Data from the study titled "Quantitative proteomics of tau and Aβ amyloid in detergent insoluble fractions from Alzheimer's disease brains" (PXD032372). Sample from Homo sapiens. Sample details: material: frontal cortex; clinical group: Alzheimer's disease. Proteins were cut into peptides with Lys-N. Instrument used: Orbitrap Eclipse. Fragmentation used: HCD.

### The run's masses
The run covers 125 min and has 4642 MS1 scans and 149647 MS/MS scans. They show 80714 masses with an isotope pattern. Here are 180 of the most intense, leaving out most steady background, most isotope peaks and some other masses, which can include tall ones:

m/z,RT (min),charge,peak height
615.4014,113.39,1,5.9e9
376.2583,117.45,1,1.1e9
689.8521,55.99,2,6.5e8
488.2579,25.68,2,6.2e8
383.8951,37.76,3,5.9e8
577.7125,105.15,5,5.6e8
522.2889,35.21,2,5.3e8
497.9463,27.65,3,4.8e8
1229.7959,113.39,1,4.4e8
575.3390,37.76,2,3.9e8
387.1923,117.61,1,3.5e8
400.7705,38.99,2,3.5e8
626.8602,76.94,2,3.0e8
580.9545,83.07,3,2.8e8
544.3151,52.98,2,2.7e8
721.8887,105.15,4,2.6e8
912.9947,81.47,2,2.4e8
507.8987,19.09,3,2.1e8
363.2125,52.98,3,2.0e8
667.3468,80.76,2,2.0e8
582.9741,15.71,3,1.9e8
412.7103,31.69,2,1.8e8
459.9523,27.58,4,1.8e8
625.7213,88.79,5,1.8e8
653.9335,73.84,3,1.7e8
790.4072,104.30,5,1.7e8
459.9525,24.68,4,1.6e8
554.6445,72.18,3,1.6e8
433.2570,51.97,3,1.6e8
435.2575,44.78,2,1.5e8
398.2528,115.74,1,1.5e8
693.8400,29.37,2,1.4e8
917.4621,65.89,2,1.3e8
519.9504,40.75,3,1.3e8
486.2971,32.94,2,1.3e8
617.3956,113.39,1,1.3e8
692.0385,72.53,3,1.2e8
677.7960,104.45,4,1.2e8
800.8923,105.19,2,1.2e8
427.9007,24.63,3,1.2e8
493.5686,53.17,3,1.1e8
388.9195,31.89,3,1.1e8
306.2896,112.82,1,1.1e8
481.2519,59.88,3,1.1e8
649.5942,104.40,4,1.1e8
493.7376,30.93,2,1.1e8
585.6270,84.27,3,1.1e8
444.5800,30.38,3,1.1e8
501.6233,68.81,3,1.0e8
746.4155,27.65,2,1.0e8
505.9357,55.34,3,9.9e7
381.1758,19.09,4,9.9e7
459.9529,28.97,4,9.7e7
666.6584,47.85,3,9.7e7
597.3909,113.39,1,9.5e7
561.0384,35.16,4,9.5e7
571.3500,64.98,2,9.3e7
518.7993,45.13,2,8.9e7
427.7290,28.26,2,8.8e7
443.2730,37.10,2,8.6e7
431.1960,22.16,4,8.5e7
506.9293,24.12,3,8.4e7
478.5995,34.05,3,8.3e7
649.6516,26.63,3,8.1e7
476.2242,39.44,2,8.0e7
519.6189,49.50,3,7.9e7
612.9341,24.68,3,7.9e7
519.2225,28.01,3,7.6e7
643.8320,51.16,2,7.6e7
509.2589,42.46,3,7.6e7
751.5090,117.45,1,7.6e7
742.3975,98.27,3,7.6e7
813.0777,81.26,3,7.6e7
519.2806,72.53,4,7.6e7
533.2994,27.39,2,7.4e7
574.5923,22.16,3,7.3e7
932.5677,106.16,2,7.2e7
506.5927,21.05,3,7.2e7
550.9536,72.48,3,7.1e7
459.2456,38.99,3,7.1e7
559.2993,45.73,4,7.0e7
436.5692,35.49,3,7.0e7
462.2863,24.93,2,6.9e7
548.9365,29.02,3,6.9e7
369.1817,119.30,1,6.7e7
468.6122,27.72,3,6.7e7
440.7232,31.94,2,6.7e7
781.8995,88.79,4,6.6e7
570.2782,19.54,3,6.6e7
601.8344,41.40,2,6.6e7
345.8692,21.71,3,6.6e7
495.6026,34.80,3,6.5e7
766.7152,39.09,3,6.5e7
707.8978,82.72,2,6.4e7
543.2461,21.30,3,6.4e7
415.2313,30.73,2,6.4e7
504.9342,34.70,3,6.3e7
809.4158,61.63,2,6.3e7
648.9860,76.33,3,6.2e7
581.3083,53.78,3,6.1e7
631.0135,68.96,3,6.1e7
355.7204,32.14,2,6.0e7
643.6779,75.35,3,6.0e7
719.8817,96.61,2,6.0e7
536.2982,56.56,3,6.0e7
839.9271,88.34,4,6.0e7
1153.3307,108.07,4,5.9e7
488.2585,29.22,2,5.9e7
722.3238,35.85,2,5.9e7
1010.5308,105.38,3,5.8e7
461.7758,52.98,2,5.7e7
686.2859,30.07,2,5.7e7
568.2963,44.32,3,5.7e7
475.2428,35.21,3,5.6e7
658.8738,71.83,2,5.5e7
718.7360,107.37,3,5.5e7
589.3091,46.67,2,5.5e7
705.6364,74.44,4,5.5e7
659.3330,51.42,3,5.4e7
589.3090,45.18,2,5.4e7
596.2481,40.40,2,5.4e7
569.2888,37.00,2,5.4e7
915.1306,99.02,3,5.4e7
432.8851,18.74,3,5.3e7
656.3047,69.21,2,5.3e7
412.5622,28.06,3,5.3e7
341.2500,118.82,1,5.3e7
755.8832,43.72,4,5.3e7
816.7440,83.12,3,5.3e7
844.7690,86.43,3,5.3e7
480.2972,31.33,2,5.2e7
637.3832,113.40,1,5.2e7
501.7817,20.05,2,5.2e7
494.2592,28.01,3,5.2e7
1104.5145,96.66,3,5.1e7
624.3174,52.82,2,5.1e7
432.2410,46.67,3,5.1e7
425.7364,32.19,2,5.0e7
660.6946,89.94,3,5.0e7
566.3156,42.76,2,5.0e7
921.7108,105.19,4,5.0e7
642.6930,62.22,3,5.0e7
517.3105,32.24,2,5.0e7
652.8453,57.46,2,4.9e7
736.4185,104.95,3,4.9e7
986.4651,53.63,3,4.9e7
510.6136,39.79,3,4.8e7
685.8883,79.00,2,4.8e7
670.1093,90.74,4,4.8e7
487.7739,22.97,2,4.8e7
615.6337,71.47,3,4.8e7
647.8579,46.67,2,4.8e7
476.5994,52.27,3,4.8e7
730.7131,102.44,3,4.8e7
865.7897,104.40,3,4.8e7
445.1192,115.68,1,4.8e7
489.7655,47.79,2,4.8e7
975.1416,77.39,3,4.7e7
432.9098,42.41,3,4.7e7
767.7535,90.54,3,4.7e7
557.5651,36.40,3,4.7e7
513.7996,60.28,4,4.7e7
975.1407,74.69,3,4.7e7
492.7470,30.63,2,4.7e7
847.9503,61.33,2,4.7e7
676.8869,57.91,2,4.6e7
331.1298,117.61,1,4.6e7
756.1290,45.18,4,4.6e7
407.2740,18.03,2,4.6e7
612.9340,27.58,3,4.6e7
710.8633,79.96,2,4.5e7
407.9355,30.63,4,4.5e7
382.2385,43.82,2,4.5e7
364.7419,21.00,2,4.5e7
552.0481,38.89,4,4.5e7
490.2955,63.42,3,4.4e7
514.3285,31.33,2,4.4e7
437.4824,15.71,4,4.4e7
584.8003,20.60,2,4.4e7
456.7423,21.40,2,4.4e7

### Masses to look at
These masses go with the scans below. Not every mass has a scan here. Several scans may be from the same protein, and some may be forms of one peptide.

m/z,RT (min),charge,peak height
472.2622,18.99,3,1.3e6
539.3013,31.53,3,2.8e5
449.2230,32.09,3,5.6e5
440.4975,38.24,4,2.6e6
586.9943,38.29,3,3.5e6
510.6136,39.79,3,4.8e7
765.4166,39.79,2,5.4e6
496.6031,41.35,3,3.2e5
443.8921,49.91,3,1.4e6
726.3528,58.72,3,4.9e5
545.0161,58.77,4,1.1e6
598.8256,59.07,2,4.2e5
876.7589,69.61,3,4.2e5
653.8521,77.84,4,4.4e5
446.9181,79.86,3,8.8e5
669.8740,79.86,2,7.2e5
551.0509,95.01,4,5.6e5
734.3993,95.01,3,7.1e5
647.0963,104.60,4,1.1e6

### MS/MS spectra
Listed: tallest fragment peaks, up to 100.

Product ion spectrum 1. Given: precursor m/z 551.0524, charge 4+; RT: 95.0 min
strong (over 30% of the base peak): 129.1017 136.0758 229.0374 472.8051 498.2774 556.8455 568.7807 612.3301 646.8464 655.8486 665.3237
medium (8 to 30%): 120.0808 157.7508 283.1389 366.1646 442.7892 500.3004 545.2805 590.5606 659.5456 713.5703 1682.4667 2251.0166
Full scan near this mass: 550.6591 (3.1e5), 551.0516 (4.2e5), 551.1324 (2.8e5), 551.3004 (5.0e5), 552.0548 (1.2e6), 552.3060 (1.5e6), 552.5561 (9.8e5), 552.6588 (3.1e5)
Explained peaks:
b12++	655.8486
y6	665.3237
b12-H2O++	646.8464
b11++	612.3301
b9++	498.2774
imm. Y	136.0758
y3	366.1646
Potential peptides: {"KLSSSIIHEIDSILGNKPYS": "strong"}
From: Voltage-gated potassium channel subunit beta-2 (KCNAB2, Q13303)

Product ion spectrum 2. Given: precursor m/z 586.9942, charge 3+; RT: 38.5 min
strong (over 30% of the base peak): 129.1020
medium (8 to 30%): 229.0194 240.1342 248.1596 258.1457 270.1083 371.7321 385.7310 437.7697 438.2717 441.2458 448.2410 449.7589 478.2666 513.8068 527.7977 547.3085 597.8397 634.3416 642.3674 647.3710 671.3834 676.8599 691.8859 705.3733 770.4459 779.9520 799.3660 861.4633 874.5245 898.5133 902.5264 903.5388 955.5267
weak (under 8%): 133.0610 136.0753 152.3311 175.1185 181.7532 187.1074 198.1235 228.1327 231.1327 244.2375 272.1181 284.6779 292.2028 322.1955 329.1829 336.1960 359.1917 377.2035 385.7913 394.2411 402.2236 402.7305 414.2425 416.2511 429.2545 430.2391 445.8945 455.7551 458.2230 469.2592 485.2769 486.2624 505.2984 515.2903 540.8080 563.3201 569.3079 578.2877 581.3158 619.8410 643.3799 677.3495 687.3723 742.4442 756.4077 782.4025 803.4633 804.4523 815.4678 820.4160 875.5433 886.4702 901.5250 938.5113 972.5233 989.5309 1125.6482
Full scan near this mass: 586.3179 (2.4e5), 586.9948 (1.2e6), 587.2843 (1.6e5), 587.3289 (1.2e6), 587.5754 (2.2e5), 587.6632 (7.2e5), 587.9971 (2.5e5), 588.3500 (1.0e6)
Explained peaks:
y9	861.4633
b7	770.4459
y7	705.3733
b6	671.3834
b7++	385.7310
b9	955.5267
y6	634.3416
b10++	527.7977
y2	248.1596
y4	448.2410
b4++	258.1457
b8	898.5133
b8++	449.7589
b12-H2O++	597.8397
b8-NH3++	441.2458
b9++	478.2666
b14++	691.8859
b13-H2O++	647.3710
y5	547.3085
y10-H2O++	486.2624
b11++	563.3201
b9-H2O++	469.2592
b9-NH3	938.5113
b15++	756.4077
y8	804.4523
y3	377.2035
int. AEK	329.1829
int. VQ	228.1327
b6++	336.1960
y14++	687.3723
y10	989.5309
y8++	402.7305
y3-H2O	359.1917
b4	515.2903
precursor-NH3+++	581.3158
b11	1125.6482
int. SV	187.1074
y2-NH3	231.1327
Potential peptides: {"KTREGVVQGVASVAEKT": "very strong"}
From: Beta-synuclein (SNCB, Q16143)

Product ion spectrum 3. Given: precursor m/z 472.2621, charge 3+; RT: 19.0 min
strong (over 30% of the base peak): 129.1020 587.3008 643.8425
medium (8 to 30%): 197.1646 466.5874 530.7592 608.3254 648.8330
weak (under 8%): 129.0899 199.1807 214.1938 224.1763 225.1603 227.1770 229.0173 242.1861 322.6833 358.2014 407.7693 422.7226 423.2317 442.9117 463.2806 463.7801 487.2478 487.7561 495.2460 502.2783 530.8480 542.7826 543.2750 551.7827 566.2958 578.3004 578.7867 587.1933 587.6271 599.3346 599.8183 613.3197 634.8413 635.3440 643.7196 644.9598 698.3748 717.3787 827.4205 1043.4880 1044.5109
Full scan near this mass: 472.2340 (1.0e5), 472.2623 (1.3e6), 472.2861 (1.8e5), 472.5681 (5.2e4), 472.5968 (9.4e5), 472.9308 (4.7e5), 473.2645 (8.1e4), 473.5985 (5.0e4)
Explained peaks:
y10++	587.3008
y11++	643.8425
y9++	530.7592
precursor-NH3+++	466.5874
y6++	358.2014
y7++	422.7226
y9-NH3	1043.4880
y10-NH3++	578.7867
y10-H2O++	578.3004
y8++	487.2478
a2	214.1938
int. IL-CO	199.1807
b2-H2O	224.1763
y6-NH3	698.3748
b2	242.1861
y11-H2O++ iso1	635.3440
y11-H2O++	634.8413
b10++	599.3346
int. IL	227.1770
b2-NH3	225.1603
y4	502.2783
y7-NH3	827.4205
Potential peptides: {"KILSEEGRRQQA": "very strong"}
From: Voltage-gated potassium channel subunit beta-2 (KCNAB2, Q13303)

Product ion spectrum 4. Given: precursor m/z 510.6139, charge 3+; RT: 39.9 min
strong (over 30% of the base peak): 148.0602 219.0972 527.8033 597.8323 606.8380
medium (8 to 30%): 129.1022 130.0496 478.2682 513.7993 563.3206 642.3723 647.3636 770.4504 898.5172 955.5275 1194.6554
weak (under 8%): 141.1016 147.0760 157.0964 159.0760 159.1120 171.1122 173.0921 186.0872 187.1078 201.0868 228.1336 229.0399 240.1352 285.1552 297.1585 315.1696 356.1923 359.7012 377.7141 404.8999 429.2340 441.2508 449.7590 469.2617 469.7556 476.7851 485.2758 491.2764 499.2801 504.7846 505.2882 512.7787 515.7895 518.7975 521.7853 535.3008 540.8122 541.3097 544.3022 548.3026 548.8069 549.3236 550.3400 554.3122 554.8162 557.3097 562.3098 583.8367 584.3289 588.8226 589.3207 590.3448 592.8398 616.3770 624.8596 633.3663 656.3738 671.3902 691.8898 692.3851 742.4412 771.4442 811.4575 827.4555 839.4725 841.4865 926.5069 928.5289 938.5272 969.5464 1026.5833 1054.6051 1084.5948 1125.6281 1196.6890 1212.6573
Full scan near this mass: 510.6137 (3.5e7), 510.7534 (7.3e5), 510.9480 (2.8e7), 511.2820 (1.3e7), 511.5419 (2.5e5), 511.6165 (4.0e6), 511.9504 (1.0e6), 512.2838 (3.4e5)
Against scan 2, the neutral mass is about 229.14 Da lighter. Recurring here: scan 2's b8, b8++, b9, b9++, b10++, b11, b11++ and b14++. Shifted by that mass: that scan's y3 to 148.0602 (y1 here), y4 to 219.0972 (y2 here).
Explained peaks:
y1	148.0602
y2	219.0972
b12-H2O++	597.8323
b12++	606.8380
b10++	527.8033
b11++	563.3206
b9++	478.2682
y1-H2O	130.0496
b12-H2O	1194.6554
int. GV-CO	129.1022
b7	770.4504
b9	955.5275
b8	898.5172
b13-H2O++	647.3636
b8++	449.7590
int. VQ	228.1336
y2-H2O	201.0868
b13++	656.3738
int. VQG	285.1552
b10	1054.6051
b9-H2O++	469.2617
b10-H2O++	518.7975
b9-NH3++	469.7556
b6	671.3902
int. GV	157.0964
b12	1212.6573
int. QG	186.0872
int. AS	159.0760
b8-NH3++	441.2508
b11	1125.6281
b14++ iso1	692.3851
b14++	691.8898
int. SV	187.1078
int. VA	171.1122
int. SV-CO	159.1120
int. QGVA	356.1923
Potential peptides: {"KTREGVVQGVASVAE": "very strong"}
From: Beta-synuclein (SNCB, Q16143)

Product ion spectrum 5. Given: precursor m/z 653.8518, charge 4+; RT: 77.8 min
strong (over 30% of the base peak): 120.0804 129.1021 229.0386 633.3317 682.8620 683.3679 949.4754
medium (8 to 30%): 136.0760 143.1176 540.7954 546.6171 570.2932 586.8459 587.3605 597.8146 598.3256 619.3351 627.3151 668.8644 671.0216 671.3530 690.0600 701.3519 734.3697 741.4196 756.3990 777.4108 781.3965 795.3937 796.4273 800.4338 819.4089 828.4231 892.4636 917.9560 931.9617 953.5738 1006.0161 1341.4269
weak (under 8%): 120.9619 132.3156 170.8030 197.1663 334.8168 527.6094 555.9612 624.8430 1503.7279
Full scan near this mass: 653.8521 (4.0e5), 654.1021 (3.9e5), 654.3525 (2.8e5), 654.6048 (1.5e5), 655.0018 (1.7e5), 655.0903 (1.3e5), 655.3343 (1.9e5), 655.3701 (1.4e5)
Explained peaks:
b13++ iso1	683.3679
imm. F	120.0804
b12++	633.3317
b19++	949.4754
b13++	682.8620
b14++	756.3990
b20+++ iso1	671.3530
b18++	892.4636
b16++	828.4231
b20+++	671.0216
b16-H2O++	819.4089
b20++	1006.0161
b9++	540.7954
b11++	597.8146
b5-NH3	598.3256
Potential peptides: {"KTKEQASH(cam)LGGAVFSGAGNIAAATGLV": "very weak", "KTK(cam)EQASHLGGAVFSGAGNIAAATGLV": "very weak", "KTKE(cam)QASHLGGAVFSGAGNIAAATGLV": "very weak"}
Same sequence; the site is what is uncertain.
From: Beta-synuclein (SNCB, Q16143), if the peptide is right

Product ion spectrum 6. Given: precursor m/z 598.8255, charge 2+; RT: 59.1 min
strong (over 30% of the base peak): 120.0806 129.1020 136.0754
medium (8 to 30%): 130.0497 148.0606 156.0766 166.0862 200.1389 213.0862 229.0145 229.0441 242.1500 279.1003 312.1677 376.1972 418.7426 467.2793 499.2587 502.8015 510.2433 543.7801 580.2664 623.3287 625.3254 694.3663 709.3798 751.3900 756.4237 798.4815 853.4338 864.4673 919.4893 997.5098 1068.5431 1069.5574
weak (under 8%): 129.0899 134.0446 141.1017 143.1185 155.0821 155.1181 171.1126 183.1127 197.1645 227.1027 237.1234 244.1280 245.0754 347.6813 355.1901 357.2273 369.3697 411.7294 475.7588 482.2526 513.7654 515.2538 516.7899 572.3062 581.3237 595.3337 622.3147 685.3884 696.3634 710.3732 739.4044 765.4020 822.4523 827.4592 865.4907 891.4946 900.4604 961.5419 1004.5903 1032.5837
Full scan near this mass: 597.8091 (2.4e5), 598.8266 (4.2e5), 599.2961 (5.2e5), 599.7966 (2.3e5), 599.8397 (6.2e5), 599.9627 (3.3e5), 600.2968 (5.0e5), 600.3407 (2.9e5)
Explained peaks:
imm. F	120.0806
y10	997.5098
y10++	499.2587
int. PGFAHL	623.3287
b2	200.1389
int. PGFAH	510.2433
int. LAG	242.1500
y11	1068.5431
b7	709.3798
y6	625.3254
y7	696.3634
y9	900.4604
y1	134.0446
b7++	355.1901
b8	822.4523
b8++	411.7294
b10++	475.7588
b2-NH3	183.1127
Potential peptides: {"KAPGFAHLAGLD": "very strong"}
From: NADH dehydrogenase [ubiquinone] iron-sulfur protein 2, mitochondrial (NDUFS2, O75306)

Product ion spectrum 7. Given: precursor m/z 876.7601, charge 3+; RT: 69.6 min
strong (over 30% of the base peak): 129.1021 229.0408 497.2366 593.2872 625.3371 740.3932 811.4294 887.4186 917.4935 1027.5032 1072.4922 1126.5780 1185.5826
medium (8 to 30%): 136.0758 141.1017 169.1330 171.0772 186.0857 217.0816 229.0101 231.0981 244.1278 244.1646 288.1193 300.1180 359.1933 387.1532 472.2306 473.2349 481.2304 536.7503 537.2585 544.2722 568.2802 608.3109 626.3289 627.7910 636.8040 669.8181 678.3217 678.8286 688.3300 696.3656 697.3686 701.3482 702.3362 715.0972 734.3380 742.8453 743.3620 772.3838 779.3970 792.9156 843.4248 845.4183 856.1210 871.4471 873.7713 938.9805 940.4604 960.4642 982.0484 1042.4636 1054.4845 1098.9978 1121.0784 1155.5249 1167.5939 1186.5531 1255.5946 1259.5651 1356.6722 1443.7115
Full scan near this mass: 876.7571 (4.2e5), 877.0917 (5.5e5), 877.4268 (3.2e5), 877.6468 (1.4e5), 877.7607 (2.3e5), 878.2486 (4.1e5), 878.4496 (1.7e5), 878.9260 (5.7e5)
Explained peaks:
y7	740.3932
b11	1072.4922
y10	1027.5032
y6-H2O	625.3371
y8	811.4294
b9	887.4186
y11	1126.5780
int. PVAND	497.2366
b12	1185.5826
b12++	593.2872
y5	544.2722
b11++	536.7503
b8	772.3838
b7	701.3482
b11-H2O	1054.4845
y9	940.4604
y14	1443.7115
b15-H2O++	742.8453
y2	244.1646
y13++	678.8286
y4	473.2349
b12-H2O	1167.5939
y17++	871.4471
b13++	636.8040
int. GQ	186.0857
y13	1356.6722
int. DK	244.1278
int. SEA	288.1193
int. SE	217.0816
y13-H2O++	669.8181
y12	1255.5946
int. TE	231.0981
b14-H2O++	678.3217
y3	359.1933
Potential peptides: {"(carb)-ATNGSKVADGQISTEVSEAPVANDKP": "weak"}
From: Sodium- and chloride-dependent GABA transporter 1 (SLC6A1, P30531), if the peptide is right

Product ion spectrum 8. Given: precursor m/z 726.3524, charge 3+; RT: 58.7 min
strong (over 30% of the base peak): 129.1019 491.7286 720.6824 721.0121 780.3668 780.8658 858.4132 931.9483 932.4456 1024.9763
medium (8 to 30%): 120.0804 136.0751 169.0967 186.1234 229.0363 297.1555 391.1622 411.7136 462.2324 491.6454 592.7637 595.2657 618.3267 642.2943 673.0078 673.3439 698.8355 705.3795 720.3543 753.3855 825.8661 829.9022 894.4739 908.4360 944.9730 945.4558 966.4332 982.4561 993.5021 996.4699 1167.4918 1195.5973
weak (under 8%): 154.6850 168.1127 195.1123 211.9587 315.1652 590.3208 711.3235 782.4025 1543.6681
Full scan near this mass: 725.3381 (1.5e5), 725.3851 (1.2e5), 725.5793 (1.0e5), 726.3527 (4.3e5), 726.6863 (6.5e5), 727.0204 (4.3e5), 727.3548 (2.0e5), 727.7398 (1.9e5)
Explained peaks:
y18++	1024.9763
y8++	491.7286
y16++ iso1	932.4456
y13++ iso1	780.8658
y15++	858.4132
y13++	780.3668
precursor-NH3+++ iso1	721.0121
y16++	931.9483
precursor-NH3+++	720.6824
y17++	996.4699
y12++	698.8355
y14++	829.9022
b6	618.3267
y4	595.2657
precursor-H2O+++	720.3543
y11++	642.2943
imm. F	120.0804
b4	462.2324
b11	1195.5973
y10-NH3	1167.4918
b8	894.4739
b2	186.1234
y8	982.4561
b2-NH3	169.0967
b3-H2O	297.1555
y10++	592.7637
int. GEFG	391.1622
imm. Y	136.0751
b3	315.1652
b2-H2O	168.1127
Potential peptides: {"KGEFGVYLVSDGSSRPYRC(cam)": "very strong"}
From: NADH dehydrogenase [ubiquinone] iron-sulfur protein 2, mitochondrial (NDUFS2, O75306)

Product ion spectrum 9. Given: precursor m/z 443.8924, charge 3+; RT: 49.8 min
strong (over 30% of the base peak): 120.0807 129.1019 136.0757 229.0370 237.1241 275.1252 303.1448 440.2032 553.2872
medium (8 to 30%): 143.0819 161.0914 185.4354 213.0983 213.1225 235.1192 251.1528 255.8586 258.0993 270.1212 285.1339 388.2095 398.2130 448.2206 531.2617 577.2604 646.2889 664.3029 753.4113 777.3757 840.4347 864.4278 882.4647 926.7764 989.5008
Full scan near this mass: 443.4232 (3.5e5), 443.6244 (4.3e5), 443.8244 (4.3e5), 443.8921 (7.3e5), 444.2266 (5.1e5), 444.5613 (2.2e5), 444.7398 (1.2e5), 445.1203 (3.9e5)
Explained peaks:
imm. F	120.0807
y2	303.1448
y3	440.2032
y4	553.2872
int. HH	275.1252
y6	753.4113
b5	577.2604
y2-H2O	285.1339
b6	664.3029
b6-H2O	646.2889
b7	777.3757
b4	448.2206
int. IHH	388.2095
y7-H2O	864.4278
b2-NH3	213.1225
Potential peptides: {"KTSMESLIHHF": "very strong"}
From: NADH dehydrogenase [ubiquinone] iron-sulfur protein 2, mitochondrial (NDUFS2, O75306)

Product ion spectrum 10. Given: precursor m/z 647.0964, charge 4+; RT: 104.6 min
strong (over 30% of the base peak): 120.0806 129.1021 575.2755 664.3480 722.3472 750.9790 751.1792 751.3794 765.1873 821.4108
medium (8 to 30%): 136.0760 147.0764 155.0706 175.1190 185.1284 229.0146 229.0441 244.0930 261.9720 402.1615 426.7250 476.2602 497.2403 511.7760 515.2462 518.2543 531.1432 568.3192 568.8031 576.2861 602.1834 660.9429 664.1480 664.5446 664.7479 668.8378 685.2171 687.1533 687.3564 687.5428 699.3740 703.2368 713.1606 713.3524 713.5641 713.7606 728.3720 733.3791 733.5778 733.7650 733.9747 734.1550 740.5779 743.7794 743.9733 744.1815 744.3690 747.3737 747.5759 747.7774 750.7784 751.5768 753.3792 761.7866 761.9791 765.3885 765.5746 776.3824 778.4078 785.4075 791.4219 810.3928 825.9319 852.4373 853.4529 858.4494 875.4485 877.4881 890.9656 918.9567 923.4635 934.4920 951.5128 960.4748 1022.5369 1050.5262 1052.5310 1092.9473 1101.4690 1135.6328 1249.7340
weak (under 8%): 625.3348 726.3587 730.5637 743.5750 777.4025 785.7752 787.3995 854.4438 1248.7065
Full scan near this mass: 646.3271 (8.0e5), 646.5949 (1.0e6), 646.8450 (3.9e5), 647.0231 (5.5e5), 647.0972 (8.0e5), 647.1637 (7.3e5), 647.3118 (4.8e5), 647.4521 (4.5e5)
Explained peaks:
imm. F	120.0806
y6	722.3472
y5	575.2755
y7	821.4108
b10	1022.5369
b10++	511.7760
b11	1135.6328
b8	852.4373
b7	753.3792
b11++	568.3192
y1	175.1190
b9	951.5128
b8++	426.7250
b9++	476.2602
y8	934.4920
int. GTQD	402.1615
y4	518.2543
b12	1248.7065
Potential peptides: {"KGHMLADVVAIIGTQDIVFGEVDR via the M+2 peak": "strong"}
From: NADH dehydrogenase [ubiquinone] iron-sulfur protein 2, mitochondrial (NDUFS2, O75306)

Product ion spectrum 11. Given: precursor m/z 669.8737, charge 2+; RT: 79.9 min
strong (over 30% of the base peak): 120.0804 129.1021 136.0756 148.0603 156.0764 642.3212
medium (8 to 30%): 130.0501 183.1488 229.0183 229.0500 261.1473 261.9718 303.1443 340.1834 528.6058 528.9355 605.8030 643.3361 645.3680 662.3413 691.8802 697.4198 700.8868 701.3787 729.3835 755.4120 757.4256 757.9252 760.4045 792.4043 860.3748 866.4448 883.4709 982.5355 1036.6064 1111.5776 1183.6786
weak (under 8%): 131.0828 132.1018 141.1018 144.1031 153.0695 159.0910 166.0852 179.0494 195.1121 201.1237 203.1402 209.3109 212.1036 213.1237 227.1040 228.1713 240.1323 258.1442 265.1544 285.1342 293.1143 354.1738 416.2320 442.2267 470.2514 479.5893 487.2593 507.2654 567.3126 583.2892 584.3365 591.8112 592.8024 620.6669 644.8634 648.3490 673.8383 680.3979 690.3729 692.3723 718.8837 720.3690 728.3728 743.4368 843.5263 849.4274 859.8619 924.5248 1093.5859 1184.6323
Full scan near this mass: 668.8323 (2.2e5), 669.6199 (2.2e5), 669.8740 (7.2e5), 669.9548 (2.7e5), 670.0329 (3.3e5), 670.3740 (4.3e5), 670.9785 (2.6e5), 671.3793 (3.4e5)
Explained peaks:
y1	156.0764
y5	642.3212
imm. F	120.0804
b3-NH3	340.1834
y9	1111.5776
y2	303.1443
b6	697.4198
y7-NH3	866.4448
b9	1036.6064
y6	755.4120
y7	883.4709
y8	982.5355
b10	1183.6786
b6-NH3	680.3979
y9-H2O	1093.5859
b2	228.1713
b5-NH3	567.3126
b5	584.3365
y3	416.2320
y2-H2O	285.1342
Potential peptides: {"KVEVQLPELFH": "very strong"}
From: Voltage-gated potassium channel subunit beta-2 (KCNAB2, Q13303)

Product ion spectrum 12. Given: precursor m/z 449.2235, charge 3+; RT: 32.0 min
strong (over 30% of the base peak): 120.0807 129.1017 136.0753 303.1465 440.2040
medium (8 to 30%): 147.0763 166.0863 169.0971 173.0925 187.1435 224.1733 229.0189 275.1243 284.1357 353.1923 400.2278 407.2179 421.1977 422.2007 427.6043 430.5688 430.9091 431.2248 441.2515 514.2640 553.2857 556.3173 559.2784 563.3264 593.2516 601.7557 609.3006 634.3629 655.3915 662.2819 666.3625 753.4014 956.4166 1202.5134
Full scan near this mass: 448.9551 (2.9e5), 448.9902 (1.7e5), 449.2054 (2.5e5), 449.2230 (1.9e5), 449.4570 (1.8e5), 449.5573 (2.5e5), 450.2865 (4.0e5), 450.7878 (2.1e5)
Relative to scan 9, this peptide measures about 15.99 Da heavier. The peaks in common include that scan's y2, y3, y4 and y6. Shifted by that mass: that scan's b5 to 593.2516.
Explained peaks:
imm. F	120.0807
y2	303.1465
y3	440.2040
y4	553.2857
y6	753.4014
b5	593.2516
y1	166.0863
b6-H2O	662.2819
y5	666.3625
Potential peptides: {"KTSM(ox)ESLIHHF": "very strong"}
From: NADH dehydrogenase [ubiquinone] iron-sulfur protein 2, mitochondrial (NDUFS2, O75306)

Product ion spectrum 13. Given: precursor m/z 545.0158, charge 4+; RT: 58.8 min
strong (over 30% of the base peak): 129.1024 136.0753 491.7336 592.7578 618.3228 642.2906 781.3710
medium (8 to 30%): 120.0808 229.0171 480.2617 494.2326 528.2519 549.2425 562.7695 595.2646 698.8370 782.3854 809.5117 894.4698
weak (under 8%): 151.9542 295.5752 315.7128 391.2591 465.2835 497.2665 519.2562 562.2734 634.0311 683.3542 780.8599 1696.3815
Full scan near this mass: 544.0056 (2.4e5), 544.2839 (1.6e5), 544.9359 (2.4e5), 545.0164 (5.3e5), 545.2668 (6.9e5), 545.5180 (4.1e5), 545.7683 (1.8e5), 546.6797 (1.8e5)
Same neutral mass as scan 8, at another charge and at about the same time. Recurring here: scan 8's b6, b8, y4, y8++, y10++, y11++ and y12++.
Explained peaks:
y10++	592.7578
y11++	642.2906
imm. Y	136.0753
b6	618.3228
y8++	491.7336
y12++	698.8370
imm. F	120.0808
y9++	549.2425
b8	894.4698
y4	595.2646
b5	519.2562
Potential peptides: {"KGEFGVYLVSDGSSRPYRC(cam)": "strong"}
From: NADH dehydrogenase [ubiquinone] iron-sulfur protein 2, mitochondrial (NDUFS2, O75306)

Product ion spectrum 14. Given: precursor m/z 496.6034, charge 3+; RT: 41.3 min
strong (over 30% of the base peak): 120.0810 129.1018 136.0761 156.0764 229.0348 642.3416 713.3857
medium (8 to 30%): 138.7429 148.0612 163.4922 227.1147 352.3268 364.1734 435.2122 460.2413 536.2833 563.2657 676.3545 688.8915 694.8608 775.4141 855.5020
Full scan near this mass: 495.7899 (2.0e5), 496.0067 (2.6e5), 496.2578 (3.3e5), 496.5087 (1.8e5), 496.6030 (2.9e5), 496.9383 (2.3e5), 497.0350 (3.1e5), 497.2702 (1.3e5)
Explained peaks:
b7	713.3857
b6	642.3416
y6	676.3545
y2	227.1147
y5	563.2657
y3	364.1734
y7	775.4141
y4	435.2122
Potential peptides: {"KVDEAVAVLQAHHA": "very strong"}
From: Polyadenylate-binding protein 4 (PABPC4, Q13310)

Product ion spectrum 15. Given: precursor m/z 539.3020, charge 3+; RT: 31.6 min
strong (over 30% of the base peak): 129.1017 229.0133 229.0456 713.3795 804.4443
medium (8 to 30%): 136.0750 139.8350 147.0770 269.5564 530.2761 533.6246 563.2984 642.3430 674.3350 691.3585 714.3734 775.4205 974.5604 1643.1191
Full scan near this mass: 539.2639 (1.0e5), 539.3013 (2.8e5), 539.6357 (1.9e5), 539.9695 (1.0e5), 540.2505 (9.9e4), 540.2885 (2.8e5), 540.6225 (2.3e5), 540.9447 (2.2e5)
Against scan 14, the neutral mass is about 128.10 Da heavier. The peaks in common include that scan's b6 and b7. Moved by the same mass: scan 14's y4 to 563.2984 (y5 here), y5 to 691.3585 (y6 here), y6 to 804.4443 (y7 here).
Explained peaks:
y1-H2O	129.1017
b7	713.3795
y7	804.4443
y6-NH3	674.3350
y6	691.3585
y5	563.2984
b6	642.3430
precursor-NH3+++	533.6246
Potential peptides: {"KVDEAVAVLQAHHAK": "strong"}
From: Polyadenylate-binding protein 4 (PABPC4, Q13310)

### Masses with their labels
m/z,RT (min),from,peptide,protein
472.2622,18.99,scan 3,KILSEEGRRQQA,KCNAB2
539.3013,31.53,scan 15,KVDEAVAVLQAHHAK,PABPC4
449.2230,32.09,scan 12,KTSM(ox)ESLIHHF,NDUFS2
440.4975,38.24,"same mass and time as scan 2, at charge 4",KTREGVVQGVASVAEKT,SNCB
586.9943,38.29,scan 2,KTREGVVQGVASVAEKT,SNCB
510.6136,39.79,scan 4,KTREGVVQGVASVAE,SNCB
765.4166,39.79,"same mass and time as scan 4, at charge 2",KTREGVVQGVASVAE,SNCB
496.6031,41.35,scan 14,KVDEAVAVLQAHHA,PABPC4
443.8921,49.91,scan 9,KTSMESLIHHF,NDUFS2
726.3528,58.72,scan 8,KGEFGVYLVSDGSSRPYRC(cam),NDUFS2
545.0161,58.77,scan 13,KGEFGVYLVSDGSSRPYRC(cam),NDUFS2
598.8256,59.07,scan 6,KAPGFAHLAGLD,NDUFS2
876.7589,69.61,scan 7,(carb)-ATNGSKVADGQISTEVSEAPVANDKP (only a guess),"SLC6A1, if the peptide is right"
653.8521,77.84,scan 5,KTKEQASH(cam)LGGAVFSGAGNIAAATGLV (only a guess),"SNCB, if the peptide is right"
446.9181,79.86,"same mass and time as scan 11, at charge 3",KVEVQLPELFH,KCNAB2
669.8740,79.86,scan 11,KVEVQLPELFH,KCNAB2
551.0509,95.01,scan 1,KLSSSIIHEIDSILGNKPYS,KCNAB2
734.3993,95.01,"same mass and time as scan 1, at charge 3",KLSSSIIHEIDSILGNKPYS,KCNAB2
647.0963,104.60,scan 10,KGHMLADVVAIIGTQDIVFGEVDR via the M+2 peak,NDUFS2

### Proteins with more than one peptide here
- Scans 1, 3 and 11: 3 peptides of Voltage-gated potassium channel subunit beta-2 (KCNAB2, Q13303). These scans cover residues 224-234, 276-287 and 342-361 of its 367 residues.
- Scans 2 and 4: 2 peptides of Beta-synuclein (SNCB, Q16143). These scans cover residues 43-59 of its 134 residues. Scan 5 may belong here too.
- Scans 6, 8, 9, 10, 12 and 13: 4 peptides of NADH dehydrogenase [ubiquinone] iron-sulfur protein 2, mitochondrial (NDUFS2, O75306). These scans cover residues 372-382, 404-422, 425-436 and 440-463 of its 463 residues.
- Scans 14 and 15: 2 peptides of Polyadenylate-binding protein 4 (PABPC4, Q13310). These scans cover residues 615-629 of its 644 residues.